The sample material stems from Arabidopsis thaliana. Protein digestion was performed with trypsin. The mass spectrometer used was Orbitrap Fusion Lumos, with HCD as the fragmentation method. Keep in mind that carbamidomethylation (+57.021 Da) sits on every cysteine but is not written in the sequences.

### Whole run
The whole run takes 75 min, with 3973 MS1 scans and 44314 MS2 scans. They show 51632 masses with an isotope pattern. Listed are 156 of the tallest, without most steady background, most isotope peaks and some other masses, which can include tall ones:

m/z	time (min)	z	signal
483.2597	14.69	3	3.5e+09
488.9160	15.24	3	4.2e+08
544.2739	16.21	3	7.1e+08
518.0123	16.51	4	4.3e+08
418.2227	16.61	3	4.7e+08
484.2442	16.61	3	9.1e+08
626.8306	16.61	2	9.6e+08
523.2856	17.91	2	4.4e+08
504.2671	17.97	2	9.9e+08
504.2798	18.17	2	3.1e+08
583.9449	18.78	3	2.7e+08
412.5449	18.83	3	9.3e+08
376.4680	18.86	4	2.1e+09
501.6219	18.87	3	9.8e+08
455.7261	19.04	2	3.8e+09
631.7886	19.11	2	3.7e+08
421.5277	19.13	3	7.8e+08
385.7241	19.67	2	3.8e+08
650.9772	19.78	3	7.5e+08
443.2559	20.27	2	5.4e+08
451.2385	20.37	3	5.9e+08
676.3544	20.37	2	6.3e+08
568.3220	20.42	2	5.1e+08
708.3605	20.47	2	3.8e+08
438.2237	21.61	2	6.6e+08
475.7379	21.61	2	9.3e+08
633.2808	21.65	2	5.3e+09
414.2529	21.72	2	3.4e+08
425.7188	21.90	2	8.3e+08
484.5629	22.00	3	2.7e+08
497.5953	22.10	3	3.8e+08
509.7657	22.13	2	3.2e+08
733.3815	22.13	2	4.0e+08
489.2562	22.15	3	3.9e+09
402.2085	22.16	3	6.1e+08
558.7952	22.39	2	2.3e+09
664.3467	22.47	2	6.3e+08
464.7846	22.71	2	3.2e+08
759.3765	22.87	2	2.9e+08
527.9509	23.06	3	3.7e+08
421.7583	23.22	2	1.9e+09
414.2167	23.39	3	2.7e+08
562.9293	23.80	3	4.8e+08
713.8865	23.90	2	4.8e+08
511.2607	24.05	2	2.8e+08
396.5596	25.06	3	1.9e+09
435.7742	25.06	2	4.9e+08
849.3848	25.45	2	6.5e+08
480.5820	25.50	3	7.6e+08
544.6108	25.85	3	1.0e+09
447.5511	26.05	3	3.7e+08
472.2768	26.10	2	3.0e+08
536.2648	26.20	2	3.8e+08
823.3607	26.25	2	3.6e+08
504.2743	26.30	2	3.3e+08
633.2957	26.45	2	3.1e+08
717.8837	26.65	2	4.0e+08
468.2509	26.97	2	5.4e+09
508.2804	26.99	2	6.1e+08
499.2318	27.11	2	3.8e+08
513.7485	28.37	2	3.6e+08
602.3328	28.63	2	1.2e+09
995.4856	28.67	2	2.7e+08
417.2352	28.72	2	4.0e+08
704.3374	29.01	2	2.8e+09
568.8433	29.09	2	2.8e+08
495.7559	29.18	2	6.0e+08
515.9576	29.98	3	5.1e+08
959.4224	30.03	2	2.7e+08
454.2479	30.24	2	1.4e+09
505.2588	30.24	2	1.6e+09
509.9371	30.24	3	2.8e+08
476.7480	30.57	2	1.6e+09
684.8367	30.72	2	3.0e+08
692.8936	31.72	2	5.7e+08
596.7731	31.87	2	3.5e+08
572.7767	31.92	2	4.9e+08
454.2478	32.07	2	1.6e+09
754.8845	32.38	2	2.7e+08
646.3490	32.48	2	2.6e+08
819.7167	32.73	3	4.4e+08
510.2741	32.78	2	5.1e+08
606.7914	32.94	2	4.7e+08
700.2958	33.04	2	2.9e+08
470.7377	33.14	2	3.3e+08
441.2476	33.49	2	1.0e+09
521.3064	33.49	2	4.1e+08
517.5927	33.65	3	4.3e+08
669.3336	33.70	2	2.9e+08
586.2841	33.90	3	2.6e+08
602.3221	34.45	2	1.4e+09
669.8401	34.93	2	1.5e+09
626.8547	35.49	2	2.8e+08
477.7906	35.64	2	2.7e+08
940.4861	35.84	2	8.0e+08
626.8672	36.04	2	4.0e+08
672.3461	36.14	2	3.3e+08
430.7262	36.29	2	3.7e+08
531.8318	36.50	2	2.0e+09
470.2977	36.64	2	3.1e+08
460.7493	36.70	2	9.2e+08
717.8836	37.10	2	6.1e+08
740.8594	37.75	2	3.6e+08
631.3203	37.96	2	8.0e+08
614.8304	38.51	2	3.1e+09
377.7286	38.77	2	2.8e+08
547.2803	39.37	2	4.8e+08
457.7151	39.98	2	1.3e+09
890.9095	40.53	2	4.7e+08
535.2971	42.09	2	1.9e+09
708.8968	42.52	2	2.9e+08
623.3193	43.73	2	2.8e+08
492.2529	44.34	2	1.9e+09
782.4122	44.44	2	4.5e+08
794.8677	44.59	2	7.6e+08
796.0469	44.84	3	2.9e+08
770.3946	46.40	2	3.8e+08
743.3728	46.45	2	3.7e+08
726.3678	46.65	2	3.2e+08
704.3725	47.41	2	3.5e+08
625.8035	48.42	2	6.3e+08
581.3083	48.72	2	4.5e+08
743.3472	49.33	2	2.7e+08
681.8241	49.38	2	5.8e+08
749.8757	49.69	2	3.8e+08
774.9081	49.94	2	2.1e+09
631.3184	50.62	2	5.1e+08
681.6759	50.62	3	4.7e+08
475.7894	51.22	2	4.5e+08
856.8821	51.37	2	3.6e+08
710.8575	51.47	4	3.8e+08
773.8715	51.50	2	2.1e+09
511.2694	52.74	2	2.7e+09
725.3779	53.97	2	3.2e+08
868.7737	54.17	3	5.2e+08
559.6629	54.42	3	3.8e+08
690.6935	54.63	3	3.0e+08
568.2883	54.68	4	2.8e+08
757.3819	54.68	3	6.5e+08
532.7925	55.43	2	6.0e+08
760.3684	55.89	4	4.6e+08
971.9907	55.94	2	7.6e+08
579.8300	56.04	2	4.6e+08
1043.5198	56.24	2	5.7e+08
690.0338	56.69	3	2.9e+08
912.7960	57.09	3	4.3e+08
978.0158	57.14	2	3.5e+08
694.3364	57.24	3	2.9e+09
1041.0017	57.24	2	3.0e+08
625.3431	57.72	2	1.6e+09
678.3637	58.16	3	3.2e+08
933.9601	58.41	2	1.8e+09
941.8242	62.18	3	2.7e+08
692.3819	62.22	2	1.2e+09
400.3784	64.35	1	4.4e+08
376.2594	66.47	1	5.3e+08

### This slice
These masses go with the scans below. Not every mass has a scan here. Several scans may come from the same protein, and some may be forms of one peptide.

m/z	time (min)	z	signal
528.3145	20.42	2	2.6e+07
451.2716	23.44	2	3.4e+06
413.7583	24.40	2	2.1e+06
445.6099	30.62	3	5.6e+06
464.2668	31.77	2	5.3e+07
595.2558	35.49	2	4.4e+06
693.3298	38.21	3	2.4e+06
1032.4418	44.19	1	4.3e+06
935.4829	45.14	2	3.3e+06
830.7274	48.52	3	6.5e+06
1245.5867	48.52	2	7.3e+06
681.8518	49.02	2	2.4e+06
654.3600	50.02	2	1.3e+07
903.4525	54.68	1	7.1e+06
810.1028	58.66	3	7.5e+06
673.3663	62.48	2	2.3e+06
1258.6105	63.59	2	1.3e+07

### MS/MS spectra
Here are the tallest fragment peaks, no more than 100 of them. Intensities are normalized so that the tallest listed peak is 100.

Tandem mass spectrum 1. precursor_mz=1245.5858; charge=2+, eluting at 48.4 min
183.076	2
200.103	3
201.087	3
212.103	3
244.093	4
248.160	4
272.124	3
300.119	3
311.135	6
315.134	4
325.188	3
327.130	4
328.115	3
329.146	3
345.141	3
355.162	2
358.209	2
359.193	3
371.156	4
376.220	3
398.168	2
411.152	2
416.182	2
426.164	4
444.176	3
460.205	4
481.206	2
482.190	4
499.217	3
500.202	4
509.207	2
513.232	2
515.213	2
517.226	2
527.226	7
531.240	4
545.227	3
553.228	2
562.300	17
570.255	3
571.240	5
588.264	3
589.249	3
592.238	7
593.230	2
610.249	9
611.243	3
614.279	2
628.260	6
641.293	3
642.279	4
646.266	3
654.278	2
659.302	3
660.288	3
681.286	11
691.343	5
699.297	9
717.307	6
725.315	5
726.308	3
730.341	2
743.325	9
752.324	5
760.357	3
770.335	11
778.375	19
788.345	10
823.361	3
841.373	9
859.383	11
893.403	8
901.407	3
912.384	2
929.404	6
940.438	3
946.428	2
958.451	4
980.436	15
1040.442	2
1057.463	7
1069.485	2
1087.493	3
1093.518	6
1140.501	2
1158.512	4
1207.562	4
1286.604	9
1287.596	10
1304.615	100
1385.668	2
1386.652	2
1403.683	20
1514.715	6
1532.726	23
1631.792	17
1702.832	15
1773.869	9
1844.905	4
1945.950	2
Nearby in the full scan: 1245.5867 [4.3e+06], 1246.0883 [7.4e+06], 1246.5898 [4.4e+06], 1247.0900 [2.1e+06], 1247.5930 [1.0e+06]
Call: EAQDTTAAAVEVPNLSDSEWQTK, probability 99%
Source protein: Thioredoxin M4, chloroplastic (At3g15360, Q9SEU6)
Ions assigned: y2 at 248.160 | y3 at 376.220 | y4 at 562.300 | y5 at 691.343 | y6 at 778.375 | y7 at 893.403 | y8 at 980.436 | y9 at 1093.518 | y10 at 1207.562 | y11 at 1304.615 | y12 at 1403.683 | y13 at 1532.726 | y14 at 1631.792 | y15 at 1702.832 | y16 at 1773.869 | y17 at 1844.905 | y18 at 1945.950 | b2 at 201.087 | b3 at 329.146 | b4 at 444.176 | b5 at 545.227 | b6 at 646.266 | b7 at 717.307 | b8 at 788.345 | b9 at 859.383 | b10 at 958.451 | b11 at 1087.493 | y3-H2O at 358.209 | y3-NH3 at 359.193 | y6-H2O at 760.357 | y11-H2O at 1286.604 | y11-NH3 at 1287.596 | y12-H2O at 1385.668 | y12-NH3 at 1386.652 | y13-H2O at 1514.715 | b2-H2O at 183.076 | b3-H2O at 311.135 | b4-H2O at 426.164 | b6-H2O at 628.260 | b7-H2O at 699.297 | b8-H2O at 770.335 | b9-H2O at 841.373 | b10-H2O at 940.438 | b11-H2O at 1069.485 | a5 at 517.226 | internal AQ at 200.103 | internal PN at 212.103 | internal QD at 244.093 | internal AQD at 315.134 | internal PNL at 325.188 | internal QDT-H2O at 327.130 | internal QDT at 345.141 | internal PNLSDS at 614.279

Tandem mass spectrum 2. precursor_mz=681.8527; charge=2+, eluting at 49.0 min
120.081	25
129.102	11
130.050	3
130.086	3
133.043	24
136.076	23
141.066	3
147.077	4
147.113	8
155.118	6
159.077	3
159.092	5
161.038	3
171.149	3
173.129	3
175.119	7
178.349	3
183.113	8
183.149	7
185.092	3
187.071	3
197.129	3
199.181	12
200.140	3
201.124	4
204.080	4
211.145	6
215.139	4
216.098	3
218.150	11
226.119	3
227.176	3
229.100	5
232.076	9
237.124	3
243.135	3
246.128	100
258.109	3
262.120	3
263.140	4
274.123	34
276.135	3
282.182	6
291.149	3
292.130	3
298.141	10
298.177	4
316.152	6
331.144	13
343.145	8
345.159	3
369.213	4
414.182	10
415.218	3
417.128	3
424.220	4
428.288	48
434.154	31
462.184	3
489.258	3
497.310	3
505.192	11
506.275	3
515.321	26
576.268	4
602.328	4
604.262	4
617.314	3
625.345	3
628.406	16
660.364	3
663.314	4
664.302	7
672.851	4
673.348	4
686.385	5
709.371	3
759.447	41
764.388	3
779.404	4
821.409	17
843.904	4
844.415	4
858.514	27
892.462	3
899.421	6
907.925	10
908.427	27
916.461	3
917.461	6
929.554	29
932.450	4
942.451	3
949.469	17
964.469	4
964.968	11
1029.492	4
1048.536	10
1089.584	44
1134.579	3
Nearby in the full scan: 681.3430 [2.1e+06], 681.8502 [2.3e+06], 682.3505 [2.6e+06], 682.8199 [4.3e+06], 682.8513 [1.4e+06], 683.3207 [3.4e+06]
Call: CLCAVMLSPLAK, probability 99%
Source protein: hypothetical protein (AT9943_LOCUS8791, A0A7G2EE50)
Ions assigned: y1 at 147.113 | y2 at 218.150 | y4 at 428.288 | y5 at 515.321 | y6 at 628.406 | y7 at 759.447 | y8 at 858.514 | y9 at 929.554 | y10 at 1089.584 | b2 at 274.123 | b3 at 434.154 | b4 at 505.192 | b5 at 604.262 | y1-H2O at 129.102 | y1-NH3 at 130.086 | y2-H2O at 200.140 | y2-NH3 at 201.124 | y5-H2O at 497.310 | a1 at 133.043 | a2 at 246.128 | a5 at 576.268 | prec-H2O++ at 672.851 | internal PL-CO at 183.149 | internal SP at 185.092 | internal CA-CO at 204.080 | internal PL at 211.145 | internal CA at 232.076 | internal PLA at 282.182 | internal LSP at 298.177 | internal CAV at 331.144 | internal LCA at 345.159 | internal SPLA at 369.213 | internal CAVM at 462.184 | prec-H2O++ isotope at 673.348

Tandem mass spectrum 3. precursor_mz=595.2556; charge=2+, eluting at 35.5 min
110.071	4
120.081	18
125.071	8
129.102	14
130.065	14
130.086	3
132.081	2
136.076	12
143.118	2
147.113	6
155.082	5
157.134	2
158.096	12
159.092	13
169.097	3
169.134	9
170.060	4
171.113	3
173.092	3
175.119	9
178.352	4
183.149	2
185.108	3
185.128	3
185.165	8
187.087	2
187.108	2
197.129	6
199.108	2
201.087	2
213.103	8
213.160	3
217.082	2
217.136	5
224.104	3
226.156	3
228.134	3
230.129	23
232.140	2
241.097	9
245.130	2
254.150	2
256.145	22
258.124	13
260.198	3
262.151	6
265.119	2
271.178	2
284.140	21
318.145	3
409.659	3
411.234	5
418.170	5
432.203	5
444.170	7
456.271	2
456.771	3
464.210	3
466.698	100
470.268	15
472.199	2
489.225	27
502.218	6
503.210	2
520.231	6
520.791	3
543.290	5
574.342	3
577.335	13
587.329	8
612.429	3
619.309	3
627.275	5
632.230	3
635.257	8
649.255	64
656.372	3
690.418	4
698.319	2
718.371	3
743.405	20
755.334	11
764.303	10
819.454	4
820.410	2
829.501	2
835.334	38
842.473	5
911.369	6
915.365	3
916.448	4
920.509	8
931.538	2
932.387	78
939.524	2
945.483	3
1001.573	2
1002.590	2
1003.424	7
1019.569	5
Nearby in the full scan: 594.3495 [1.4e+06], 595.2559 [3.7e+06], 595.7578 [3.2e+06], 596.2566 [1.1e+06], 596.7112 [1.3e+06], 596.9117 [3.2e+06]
Call: WAPWCGPCR, probability 99%
Source protein: Thioredoxin M4, chloroplastic (At3g15360, Q9SEU6)
Ions assigned: y1 at 175.119 | y3 at 432.203 | y4 at 489.225 | y5 at 649.255 | y6 at 835.334 | y6++ at 418.170 | y7 at 932.387 | y7++ at 466.698 | y8 at 1003.424 | y8++ at 502.218 | b2 at 258.124 | y4-NH3 at 472.199 | y5-NH3 at 632.230 | y6-NH3++ at 409.659 | y7-NH3 at 915.365 | a2 at 230.129 | internal GP at 155.082 | internal AP at 169.097 | internal PW-CO at 256.145 | internal PW at 284.140 | internal PWC at 444.170 | imm. W at 159.092

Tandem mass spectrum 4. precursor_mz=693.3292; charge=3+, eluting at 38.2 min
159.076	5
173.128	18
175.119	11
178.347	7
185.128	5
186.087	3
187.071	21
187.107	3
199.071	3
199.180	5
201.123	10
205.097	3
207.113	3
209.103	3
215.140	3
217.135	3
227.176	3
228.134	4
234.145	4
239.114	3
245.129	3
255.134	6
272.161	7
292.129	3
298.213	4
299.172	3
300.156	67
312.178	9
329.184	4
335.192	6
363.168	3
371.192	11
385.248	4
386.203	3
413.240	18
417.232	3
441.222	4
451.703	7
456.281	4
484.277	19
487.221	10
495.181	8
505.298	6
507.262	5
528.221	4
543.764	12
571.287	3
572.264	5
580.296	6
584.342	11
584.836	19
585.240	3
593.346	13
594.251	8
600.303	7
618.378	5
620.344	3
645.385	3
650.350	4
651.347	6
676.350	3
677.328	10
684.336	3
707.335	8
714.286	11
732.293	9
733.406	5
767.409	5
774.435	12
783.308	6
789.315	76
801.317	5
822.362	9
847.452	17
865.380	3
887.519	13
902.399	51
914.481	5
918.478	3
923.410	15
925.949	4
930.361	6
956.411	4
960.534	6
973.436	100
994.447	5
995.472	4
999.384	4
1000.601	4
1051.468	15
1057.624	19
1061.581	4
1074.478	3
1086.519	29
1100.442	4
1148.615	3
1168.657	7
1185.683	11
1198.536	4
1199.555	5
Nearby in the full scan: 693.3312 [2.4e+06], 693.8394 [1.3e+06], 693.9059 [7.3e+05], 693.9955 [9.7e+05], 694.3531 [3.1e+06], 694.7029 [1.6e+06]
Call: HAFGDGESESTLNDLGLTSK, probability 90%
Source protein: Plant UBX domain-containing protein 8 (PUX8, F4JPR7)
Ions assigned: y2 at 234.145 | y3 at 335.192 | y5 at 505.298 | y6 at 618.378 | y7 at 733.406 | y8 at 847.452 | y9 at 960.534 | y10 at 1061.581 | y11 at 1148.615 | b2 at 209.103 | b5 at 528.221 | b6 at 585.240 | b7 at 714.286 | b8 at 801.317 | b9 at 930.361 | b8-H2O at 783.308 | b10-H2O at 999.384
Likely co-fragmented peptide: DALIALGCMEHR, 2+, precursor 693.34. Ions: y1 at 175.119 | b2 at 187.071 | b3 at 300.156 | y2 at 312.178 | b4 at 413.240 | y3 at 441.222 | b5 at 484.277 | y4 at 572.264 | y5 at 732.293 | y6 at 789.315 | y7 at 902.399 | y8 at 973.436 | y9 at 1086.519

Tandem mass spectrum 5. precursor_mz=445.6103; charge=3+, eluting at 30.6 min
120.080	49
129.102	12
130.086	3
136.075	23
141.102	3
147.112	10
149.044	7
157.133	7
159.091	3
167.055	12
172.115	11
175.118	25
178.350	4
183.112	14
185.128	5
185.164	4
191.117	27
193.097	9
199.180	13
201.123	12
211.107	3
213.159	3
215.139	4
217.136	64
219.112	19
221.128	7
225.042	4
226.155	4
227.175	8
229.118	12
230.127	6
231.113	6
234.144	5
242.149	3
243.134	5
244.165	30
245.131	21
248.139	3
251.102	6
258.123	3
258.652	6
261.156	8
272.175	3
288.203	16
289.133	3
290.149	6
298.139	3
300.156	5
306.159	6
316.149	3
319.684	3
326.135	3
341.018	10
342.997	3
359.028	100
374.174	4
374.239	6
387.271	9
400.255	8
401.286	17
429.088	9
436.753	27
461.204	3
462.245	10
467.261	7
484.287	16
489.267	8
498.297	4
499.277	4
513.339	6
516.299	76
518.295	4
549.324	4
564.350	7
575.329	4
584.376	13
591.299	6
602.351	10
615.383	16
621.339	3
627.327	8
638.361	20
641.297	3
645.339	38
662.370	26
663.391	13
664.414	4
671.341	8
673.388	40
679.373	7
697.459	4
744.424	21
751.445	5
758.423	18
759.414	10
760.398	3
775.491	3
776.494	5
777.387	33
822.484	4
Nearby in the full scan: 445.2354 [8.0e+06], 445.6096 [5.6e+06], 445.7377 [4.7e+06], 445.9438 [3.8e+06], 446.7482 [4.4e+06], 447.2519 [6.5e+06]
Call: KAGINPGIAIGVPK, probability 99%
Source protein: hypothetical protein (AT9943_LOCUS8791, A0A7G2EE50)
Ions assigned: y1 at 147.112 | y2 at 244.165 | y4 at 400.255 | y5 at 513.339 | y6 at 584.376 | y7 at 697.459 | b5 at 484.287 | b7 at 638.361 | b7++ at 319.684 | b8 at 751.445 | b9 at 822.484 | y1-H2O at 129.102 | y1-NH3 at 130.086 | y2-H2O at 226.155 | b2-NH3 at 183.112 | b3-H2O++ at 120.080 | b5-NH3 at 467.261 | b7-NH3 at 621.339

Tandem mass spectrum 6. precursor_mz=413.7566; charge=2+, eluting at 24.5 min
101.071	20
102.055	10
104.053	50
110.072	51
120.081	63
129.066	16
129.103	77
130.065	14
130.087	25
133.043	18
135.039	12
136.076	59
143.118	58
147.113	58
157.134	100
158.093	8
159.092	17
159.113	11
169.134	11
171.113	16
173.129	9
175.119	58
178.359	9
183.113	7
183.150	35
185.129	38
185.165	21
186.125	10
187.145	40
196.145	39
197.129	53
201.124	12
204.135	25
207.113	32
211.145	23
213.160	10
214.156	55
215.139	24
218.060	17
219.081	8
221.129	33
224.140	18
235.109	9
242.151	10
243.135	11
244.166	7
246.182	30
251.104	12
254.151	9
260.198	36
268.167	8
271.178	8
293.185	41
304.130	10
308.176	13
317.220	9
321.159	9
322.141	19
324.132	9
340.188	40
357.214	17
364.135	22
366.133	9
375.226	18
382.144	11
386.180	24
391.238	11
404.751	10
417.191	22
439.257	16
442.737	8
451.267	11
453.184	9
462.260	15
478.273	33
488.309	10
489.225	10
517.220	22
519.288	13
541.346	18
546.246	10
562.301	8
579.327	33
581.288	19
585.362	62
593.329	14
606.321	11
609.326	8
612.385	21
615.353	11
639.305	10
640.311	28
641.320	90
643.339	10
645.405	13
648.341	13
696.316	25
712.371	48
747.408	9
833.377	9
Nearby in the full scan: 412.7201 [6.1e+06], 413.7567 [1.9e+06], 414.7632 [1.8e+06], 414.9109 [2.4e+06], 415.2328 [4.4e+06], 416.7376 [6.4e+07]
Call: QIPIEVK, probability 99%
Source protein: Plant UBX domain-containing protein 8 (PUX8, F4JPR7)
Ions assigned: y1 at 147.113 | y2 at 246.182 | y3 at 375.226 | y4 at 488.309 | y5 at 585.362 | y5++ at 293.185 | b2 at 242.151 | y1-H2O at 129.103 | y1-NH3 at 130.087 | y3-H2O at 357.214 | b2-H2O at 224.140 | a1 at 101.071 | a2 at 214.156 | prec-H2O++ at 404.751 | imm. E at 102.055

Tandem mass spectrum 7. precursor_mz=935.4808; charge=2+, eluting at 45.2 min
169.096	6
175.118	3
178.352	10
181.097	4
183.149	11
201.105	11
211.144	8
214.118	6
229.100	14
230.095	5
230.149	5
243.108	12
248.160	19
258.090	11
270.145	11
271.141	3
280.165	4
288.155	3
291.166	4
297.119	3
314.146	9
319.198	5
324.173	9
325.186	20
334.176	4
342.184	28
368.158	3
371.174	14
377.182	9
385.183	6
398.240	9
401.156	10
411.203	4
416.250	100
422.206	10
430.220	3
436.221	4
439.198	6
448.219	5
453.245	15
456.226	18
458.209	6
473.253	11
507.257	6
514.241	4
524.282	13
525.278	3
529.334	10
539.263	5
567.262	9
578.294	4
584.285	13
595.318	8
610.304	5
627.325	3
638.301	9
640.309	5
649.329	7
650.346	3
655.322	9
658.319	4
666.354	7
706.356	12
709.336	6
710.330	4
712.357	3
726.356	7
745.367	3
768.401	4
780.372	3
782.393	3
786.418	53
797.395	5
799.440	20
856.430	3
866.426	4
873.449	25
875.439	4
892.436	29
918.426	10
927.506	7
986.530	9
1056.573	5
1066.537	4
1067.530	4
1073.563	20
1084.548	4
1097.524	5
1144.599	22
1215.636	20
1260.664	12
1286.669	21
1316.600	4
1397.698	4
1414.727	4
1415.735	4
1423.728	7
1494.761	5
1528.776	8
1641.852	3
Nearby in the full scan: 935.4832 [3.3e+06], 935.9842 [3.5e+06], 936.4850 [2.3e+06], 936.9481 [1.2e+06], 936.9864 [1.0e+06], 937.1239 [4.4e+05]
Call: MPINQAAASLSPCLPATK, probability 99%
Source protein: hypothetical protein (AT9943_LOCUS8791, A0A7G2EE50)
Ions assigned: y2 at 248.160 | y3 at 319.198 | y4 at 416.250 | y5 at 529.334 | y7 at 786.418 | y8 at 873.449 | y9 at 986.530 | y10 at 1073.563 | y11 at 1144.599 | y12 at 1215.636 | y13 at 1286.669 | y14 at 1414.727 | y15 at 1528.776 | y16 at 1641.852 | b2 at 229.100 | b3 at 342.184 | b4 at 456.226 | b5 at 584.285 | b6 at 655.322 | b7 at 726.356 | b8 at 797.395 | b11 at 1084.548 | y2-H2O at 230.149 | y4-H2O at 398.240 | y7-H2O at 768.401 | y14-NH3 at 1397.698 | b3-H2O at 324.173 | b4-NH3 at 439.198 | b5-NH3 at 567.262 | b6-NH3 at 638.301 | b7-NH3 at 709.336 | b8-NH3 at 780.372 | b11-H2O at 1066.537 | a2 at 201.105 | a6 at 627.325 | internal PA at 169.096 | internal PI-CO at 183.149 | internal PI at 211.144 | internal AAA at 214.118 | internal PC-CO at 230.095 | internal NQ at 243.108 | internal PC at 258.090 | internal PAT at 270.145 | internal QAA at 271.141 | internal SLS at 288.155 | internal NQA at 314.146 | internal PIN at 325.186 | internal PCL at 371.174 | internal NQAA at 385.183 | internal PINQ at 453.245 | internal LSPC at 458.209 | internal PINQA at 524.282 | internal PCLPA at 539.263 | internal PINQAA at 595.318 | internal PCLPAT at 640.309 | y14 isotope at 1415.735

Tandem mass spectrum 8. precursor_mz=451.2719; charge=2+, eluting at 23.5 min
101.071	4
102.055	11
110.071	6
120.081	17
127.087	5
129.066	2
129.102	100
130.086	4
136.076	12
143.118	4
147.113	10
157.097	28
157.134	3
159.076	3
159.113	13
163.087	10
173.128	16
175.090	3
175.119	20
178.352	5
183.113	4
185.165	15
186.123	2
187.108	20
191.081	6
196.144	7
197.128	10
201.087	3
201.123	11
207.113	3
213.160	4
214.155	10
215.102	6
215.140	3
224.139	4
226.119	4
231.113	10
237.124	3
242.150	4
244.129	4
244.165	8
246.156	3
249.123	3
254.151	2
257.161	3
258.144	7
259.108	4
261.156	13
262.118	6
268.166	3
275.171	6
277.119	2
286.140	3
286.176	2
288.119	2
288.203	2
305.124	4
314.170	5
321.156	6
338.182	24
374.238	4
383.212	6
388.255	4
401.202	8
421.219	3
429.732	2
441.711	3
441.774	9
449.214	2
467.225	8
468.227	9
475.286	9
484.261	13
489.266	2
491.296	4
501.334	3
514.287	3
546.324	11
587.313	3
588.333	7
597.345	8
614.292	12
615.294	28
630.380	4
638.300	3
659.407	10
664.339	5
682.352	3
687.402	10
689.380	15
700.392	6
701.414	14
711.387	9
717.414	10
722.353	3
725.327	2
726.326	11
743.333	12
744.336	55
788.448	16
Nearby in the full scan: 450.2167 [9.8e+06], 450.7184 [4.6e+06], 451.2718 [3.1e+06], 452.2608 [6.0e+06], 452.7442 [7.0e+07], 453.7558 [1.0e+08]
Call: LSAELIQK, probability 90%
Source protein: Glutaredoxin-like protein (At4g08280, A0A7G2F1Y6)
Ions assigned: y1 at 147.113 | y2 at 275.171 | y3 at 388.255 | y4 at 501.334 | y5 at 630.380 | y6 at 701.414 | y7 at 788.448 | b2 at 201.123 | b4 at 401.202 | b5 at 514.287 | y1-H2O at 129.102 | y1-NH3 at 130.086 | y2-H2O at 257.161 | y2-NH3 at 258.144 | b2-H2O at 183.113 | b3-H2O at 254.151 | a2 at 173.128 | a3 at 244.165 | imm. Q at 101.071 | imm. E at 102.055

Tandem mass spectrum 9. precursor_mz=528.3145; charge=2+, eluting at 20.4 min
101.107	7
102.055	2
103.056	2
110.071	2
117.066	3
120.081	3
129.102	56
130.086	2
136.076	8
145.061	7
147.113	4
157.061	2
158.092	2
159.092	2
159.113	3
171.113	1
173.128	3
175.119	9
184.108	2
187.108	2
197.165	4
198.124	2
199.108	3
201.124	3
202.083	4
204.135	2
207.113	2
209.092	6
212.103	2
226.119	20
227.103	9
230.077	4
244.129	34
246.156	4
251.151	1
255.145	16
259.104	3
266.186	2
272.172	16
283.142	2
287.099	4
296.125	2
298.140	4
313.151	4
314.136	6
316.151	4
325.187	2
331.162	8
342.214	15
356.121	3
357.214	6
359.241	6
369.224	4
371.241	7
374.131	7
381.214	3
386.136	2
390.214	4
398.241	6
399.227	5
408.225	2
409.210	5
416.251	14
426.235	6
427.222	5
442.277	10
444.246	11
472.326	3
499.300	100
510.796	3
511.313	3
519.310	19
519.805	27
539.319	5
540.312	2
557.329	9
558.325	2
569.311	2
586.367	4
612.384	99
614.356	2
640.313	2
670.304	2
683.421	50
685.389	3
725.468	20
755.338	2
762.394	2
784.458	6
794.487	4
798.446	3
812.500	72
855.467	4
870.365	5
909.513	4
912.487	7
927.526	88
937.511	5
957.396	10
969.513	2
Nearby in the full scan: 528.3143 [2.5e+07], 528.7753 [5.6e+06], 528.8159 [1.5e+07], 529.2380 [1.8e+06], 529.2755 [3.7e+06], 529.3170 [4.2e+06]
Call: KDSIIGAVPR, probability 99%
Source protein: Thioredoxin M4, chloroplastic (At3g15360, Q9SEU6)
Ions assigned: y1 at 175.119 | y2 at 272.172 | y3 at 371.241 | y4 at 442.277 | y5 at 499.300 | y6 at 612.384 | y7 at 725.468 | y8 at 812.500 | y9 at 927.526 | b2 at 244.129 | b3 at 331.162 | b4 at 444.246 | b5 at 557.329 | b6 at 614.356 | b7 at 685.389 | b8 at 784.458 | y1-NH3 at 158.092 | y2-NH3 at 255.145 | y8-H2O at 794.487 | y8-NH3++ at 398.241 | y9-H2O at 909.513 | b2-H2O at 226.119 | b2-NH3 at 227.103 | b3-H2O at 313.151 | b3-NH3 at 314.136 | b4-H2O at 426.235 | b4-NH3 at 427.222 | b5-H2O at 539.319 | a1 at 101.107 | a4 at 416.251 | prec-H2O++ at 519.310 | prec-NH3++ at 519.805 | internal IG at 171.113 | internal SI-CO at 173.128 | internal SI at 201.124 | internal DSI-H2O at 298.140 | internal DSI at 316.151 | internal GAVP at 325.187
Likely co-fragmented peptide: SGGGDPNILAR, 2+, precursor 528.78. Ions: b2 at 145.061 | b3 at 202.083 | y2 at 246.156 | b4 at 259.104 | y3 at 359.241 | b5 at 374.131 | y4 at 472.326 | y5 at 586.367 | y6 at 683.421 | y7 at 798.446 | y8 at 855.467 | y9 at 912.487 | y10 at 969.513

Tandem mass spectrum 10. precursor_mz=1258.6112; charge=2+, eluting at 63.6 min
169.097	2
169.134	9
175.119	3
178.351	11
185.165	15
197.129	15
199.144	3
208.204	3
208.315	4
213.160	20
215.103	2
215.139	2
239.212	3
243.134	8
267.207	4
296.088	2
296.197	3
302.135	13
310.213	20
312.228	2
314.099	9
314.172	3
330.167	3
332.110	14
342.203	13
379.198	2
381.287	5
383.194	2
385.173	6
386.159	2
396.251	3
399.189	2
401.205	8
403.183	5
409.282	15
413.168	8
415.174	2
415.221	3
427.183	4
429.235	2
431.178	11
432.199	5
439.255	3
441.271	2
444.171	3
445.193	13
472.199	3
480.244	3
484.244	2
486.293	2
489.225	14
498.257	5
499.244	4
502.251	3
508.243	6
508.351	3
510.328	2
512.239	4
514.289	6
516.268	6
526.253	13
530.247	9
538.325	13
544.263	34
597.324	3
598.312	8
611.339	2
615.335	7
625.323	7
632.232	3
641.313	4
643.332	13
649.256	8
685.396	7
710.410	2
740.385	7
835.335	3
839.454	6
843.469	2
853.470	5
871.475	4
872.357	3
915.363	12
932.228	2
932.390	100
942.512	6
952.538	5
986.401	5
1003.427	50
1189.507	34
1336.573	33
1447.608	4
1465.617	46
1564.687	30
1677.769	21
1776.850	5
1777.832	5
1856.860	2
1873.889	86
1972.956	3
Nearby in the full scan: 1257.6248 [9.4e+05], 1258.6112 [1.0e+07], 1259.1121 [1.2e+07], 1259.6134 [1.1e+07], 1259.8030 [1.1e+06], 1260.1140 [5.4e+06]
Against scan 3, this peptide measures about 1326.71 Da heavier. The peaks in common include scan 3's y1, y3, y4, y5, y6, y7 and y8.
Call: VLESDVPVLVEFWAPWCGPCR, probability 99%
Source protein: Thioredoxin M4, chloroplastic (At3g15360, Q9SEU6)
Ions assigned: y1 at 175.119 | y3 at 432.199 | y4 at 489.225 | y5 at 649.256 | y6 at 835.335 | y7 at 932.390 | y8 at 1003.427 | y9 at 1189.507 | y10 at 1336.573 | y11 at 1465.617 | y12 at 1564.687 | y13 at 1677.769 | y14 at 1776.850 | y15 at 1873.889 | y16 at 1972.956 | b2 at 213.160 | b3 at 342.203 | b4 at 429.235 | b5 at 544.263 | b6 at 643.332 | b7 at 740.385 | b8 at 839.454 | b9 at 952.538 | y3-NH3 at 415.174 | y4-NH3 at 472.199 | y5-NH3 at 632.232 | y7-NH3 at 915.363 | y8-NH3 at 986.401 | y11-H2O at 1447.608 | y15-NH3 at 1856.860 | b5-H2O at 526.253 | b6-H2O at 625.323 | a2 at 185.165 | a5 at 516.268 | a6 at 615.335 | internal AP at 169.097 | internal VP-CO at 169.134 | internal VP at 197.129 | internal DV at 215.103 | internal LE-CO at 215.139 | internal LE at 243.134 | internal VPV at 296.197 | internal SDV at 302.135 | internal PVL at 310.213 | internal VLV at 312.228 | internal ESD-H2O at 314.099 | internal LES at 330.167 | internal ESD at 332.110 | internal SDVP at 399.189 | internal VPVL at 409.282 | internal ESDV at 431.178 | internal VLVE at 441.271 | internal PWC at 444.171 | internal LESD at 445.193 | internal PVLVE at 538.325 | internal PVLVEF at 685.396

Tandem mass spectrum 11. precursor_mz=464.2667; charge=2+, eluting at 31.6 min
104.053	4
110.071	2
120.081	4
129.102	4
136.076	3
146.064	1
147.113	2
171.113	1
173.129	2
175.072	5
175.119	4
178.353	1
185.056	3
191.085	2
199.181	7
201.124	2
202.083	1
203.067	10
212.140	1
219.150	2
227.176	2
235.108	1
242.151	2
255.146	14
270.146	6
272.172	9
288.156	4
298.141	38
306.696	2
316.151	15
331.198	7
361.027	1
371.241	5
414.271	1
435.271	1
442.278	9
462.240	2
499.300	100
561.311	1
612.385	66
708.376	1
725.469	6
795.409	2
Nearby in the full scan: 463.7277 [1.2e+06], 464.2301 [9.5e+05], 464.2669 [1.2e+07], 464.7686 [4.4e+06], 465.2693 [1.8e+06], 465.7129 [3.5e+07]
Relative to scan 9, the neutral mass is about 128.10 Da lighter. Shared peaks include scan 9's y1, y2, y3, y4, y5, y6 and y7. Moved by the same mass: scan 9's b3 to 203.067 (b2 here), b4 to 316.151 (b3 here).
Call: DSIIGAVPR, probability 99%
Source protein: Thioredoxin M4, chloroplastic (At3g15360, Q9SEU6)
Ions assigned: y1 at 175.119 | y2 at 272.172 | y3 at 371.241 | y4 at 442.278 | y5 at 499.300 | y6 at 612.385 | y6++ at 306.696 | y7 at 725.469 | b2 at 203.067 | b3 at 316.151 | y2-NH3 at 255.146 | b2-H2O at 185.056 | b3-H2O at 298.141 | a2 at 175.072 | a3 at 288.156 | internal IG at 171.113 | internal SI-CO at 173.129 | internal II-CO at 199.181 | internal SI at 201.124 | internal II at 227.176 | internal IGA at 242.151

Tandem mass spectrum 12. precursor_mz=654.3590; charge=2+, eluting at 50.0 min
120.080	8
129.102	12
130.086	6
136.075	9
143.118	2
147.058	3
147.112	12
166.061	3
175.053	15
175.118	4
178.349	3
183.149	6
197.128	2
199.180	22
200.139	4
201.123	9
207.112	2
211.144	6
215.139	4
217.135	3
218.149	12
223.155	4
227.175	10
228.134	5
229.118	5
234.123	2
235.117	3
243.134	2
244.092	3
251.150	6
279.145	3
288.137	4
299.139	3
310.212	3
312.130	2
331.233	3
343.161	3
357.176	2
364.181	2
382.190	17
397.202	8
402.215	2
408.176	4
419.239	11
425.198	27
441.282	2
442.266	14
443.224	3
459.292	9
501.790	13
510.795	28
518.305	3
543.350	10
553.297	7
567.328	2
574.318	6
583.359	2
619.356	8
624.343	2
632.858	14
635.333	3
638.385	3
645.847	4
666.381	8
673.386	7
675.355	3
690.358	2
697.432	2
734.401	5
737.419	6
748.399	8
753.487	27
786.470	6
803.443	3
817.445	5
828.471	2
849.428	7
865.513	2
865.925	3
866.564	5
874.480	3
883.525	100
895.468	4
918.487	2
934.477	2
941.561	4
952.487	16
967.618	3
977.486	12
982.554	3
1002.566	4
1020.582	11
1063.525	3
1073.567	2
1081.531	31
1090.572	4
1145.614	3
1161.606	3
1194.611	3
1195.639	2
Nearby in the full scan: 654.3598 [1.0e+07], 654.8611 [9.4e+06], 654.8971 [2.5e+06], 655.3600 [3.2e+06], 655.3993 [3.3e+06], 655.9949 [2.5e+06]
Call: [Carbamyl]-MIHPIVDQLAK, probability 90%
Source protein: Thioredoxin M4, chloroplastic (At3g15360, Q9SEU6)
Ions assigned: y1 at 147.112 | y2 at 218.149 | y3 at 331.233 | y4 at 459.292 | y5 at 574.318 | y6 at 673.386 | y7 at 786.470 | y8 at 883.525 | y8++ at 442.266 | y9 at 1020.582 | y9++ at 510.795 | b1 at 175.053 | b2 at 288.137 | b3 at 425.198 | b5 at 635.333 | b6 at 734.401 | b7 at 849.428 | b8 at 977.486 | b9 at 1090.572 | b10 at 1161.606 | y1-H2O at 129.102 | y1-NH3 at 130.086 | y2-H2O at 200.139 | y2-NH3 at 201.123 | y4-H2O at 441.282 | y8-H2O at 865.513 | y9-H2O at 1002.566 | y9-H2O++ at 501.790 | a1 at 147.058 | a3 at 397.202 | prec-NH3++ at 645.847 | internal PI-CO at 183.149 | internal PI at 211.144 | internal IH-CO at 223.155 | internal HP at 235.117 | internal DQ at 244.092 | internal IH at 251.150 | internal PIV at 310.212 | internal VDQ at 343.161 | internal DQL at 357.176 | internal PIVDQ at 553.297 | internal PIVDQL at 666.381

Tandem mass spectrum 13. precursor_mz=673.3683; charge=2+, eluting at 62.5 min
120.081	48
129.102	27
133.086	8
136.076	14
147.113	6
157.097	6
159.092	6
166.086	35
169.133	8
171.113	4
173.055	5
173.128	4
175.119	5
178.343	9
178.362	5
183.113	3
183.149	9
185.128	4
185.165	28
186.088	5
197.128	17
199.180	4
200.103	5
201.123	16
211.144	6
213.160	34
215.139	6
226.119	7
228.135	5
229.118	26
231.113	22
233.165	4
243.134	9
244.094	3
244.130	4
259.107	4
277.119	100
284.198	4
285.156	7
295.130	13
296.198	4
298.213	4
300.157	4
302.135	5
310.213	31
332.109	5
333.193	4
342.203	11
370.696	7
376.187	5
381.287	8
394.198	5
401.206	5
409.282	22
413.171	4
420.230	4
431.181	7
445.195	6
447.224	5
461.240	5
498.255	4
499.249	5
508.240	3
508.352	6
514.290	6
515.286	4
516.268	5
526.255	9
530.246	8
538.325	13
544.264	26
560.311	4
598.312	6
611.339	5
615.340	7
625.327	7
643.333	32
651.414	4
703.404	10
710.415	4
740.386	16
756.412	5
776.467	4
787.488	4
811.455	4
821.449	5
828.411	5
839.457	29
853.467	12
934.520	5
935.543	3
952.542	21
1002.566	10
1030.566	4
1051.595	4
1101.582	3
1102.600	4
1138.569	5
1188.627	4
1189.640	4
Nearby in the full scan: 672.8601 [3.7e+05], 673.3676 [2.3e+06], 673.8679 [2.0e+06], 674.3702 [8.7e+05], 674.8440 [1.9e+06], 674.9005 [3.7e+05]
Compared with scan 10, the neutral mass is about 1170.49 Da lighter. Recurring here: scan 10's b2, b3, b5, b6, b7, b8 and b9. Shifted by that mass: scan 10's y10 to 166.086 (y1 here), y11 to 295.130 (y2 here), y12 to 394.198 (y3 here), y15 to 703.404 (y6 here).
Call: VLESDVPVLVEF, probability 99%
Source protein: Thioredoxin M4, chloroplastic (At3g15360, Q9SEU6)
Ions assigned: y1 at 166.086 | y2 at 295.130 | y3 at 394.198 | y6 at 703.404 | b2 at 213.160 | b3 at 342.203 | b5 at 544.264 | b6 at 643.333 | b7 at 740.386 | b8 at 839.457 | b9 at 952.542 | b10 at 1051.595 | y2-H2O at 277.119 | y3-H2O at 376.187 | b5-H2O at 526.255 | b6-H2O at 625.327 | b8-H2O at 821.449 | b9-H2O at 934.520 | a2 at 185.165 | a5 at 516.268 | a6 at 615.340 | a8 at 811.455 | internal VP-CO at 169.133 | internal VP at 197.128 | internal VE-CO at 201.123 | internal LE-CO at 215.139 | internal VE at 229.118 | internal LE at 243.134 | internal VPV at 296.198 | internal SDV at 302.135 | internal PVL at 310.213 | internal ESD at 332.109 | internal VPVL at 409.282 | internal ESDV at 431.181 | internal LESD at 445.195 | internal PVLVE at 538.325 | imm. F at 120.081

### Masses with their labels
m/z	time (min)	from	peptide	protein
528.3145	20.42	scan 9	KDSIIGAVPR	At3g15360
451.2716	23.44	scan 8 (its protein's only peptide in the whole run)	LSAELIQK	Glutaredoxin-like protein (A0A7G2F1Y6) (rests on one peptide)
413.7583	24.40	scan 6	QIPIEVK	PUX8
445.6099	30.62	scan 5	KAGINPGIAIGVPK	hypothetical protein (A0A7G2EE50)
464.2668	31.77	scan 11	DSIIGAVPR	At3g15360
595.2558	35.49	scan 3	WAPWCGPCR	At3g15360
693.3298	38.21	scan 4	HAFGDGESESTLNDLGLTSK	PUX8
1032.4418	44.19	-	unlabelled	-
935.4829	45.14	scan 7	MPINQAAASLSPCLPATK	hypothetical protein (A0A7G2EE50)
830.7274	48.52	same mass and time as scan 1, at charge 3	EAQDTTAAAVEVPNLSDSEWQTK	At3g15360
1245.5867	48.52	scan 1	EAQDTTAAAVEVPNLSDSEWQTK	At3g15360
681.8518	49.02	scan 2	CLCAVMLSPLAK	hypothetical protein (A0A7G2EE50)
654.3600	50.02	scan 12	[Carbamyl]-MIHPIVDQLAK	At3g15360
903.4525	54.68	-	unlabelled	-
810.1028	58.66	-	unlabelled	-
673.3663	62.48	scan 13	VLESDVPVLVEF	At3g15360
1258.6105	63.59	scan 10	VLESDVPVLVEFWAPWCGPCR	At3g15360

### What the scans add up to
- Scans 1, 3, 9, 10, 11, 12 and 13: 7 peptides of Thioredoxin M4, chloroplastic (At3g15360, Q9SEU6). These scans cover residues 77-131 and 171-180 of its 193 residues.
- Scans 2, 5 and 7: 3 peptides of hypothetical protein (AT9943_LOCUS8791, A0A7G2EE50). These scans cover residues 452-469 and 493-518 of its 537 residues.
- Scans 4 and 6: 2 peptides of Plant UBX domain-containing protein 8 (PUX8, F4JPR7). These scans cover residues 120-126 and 536-555 of its 564 residues.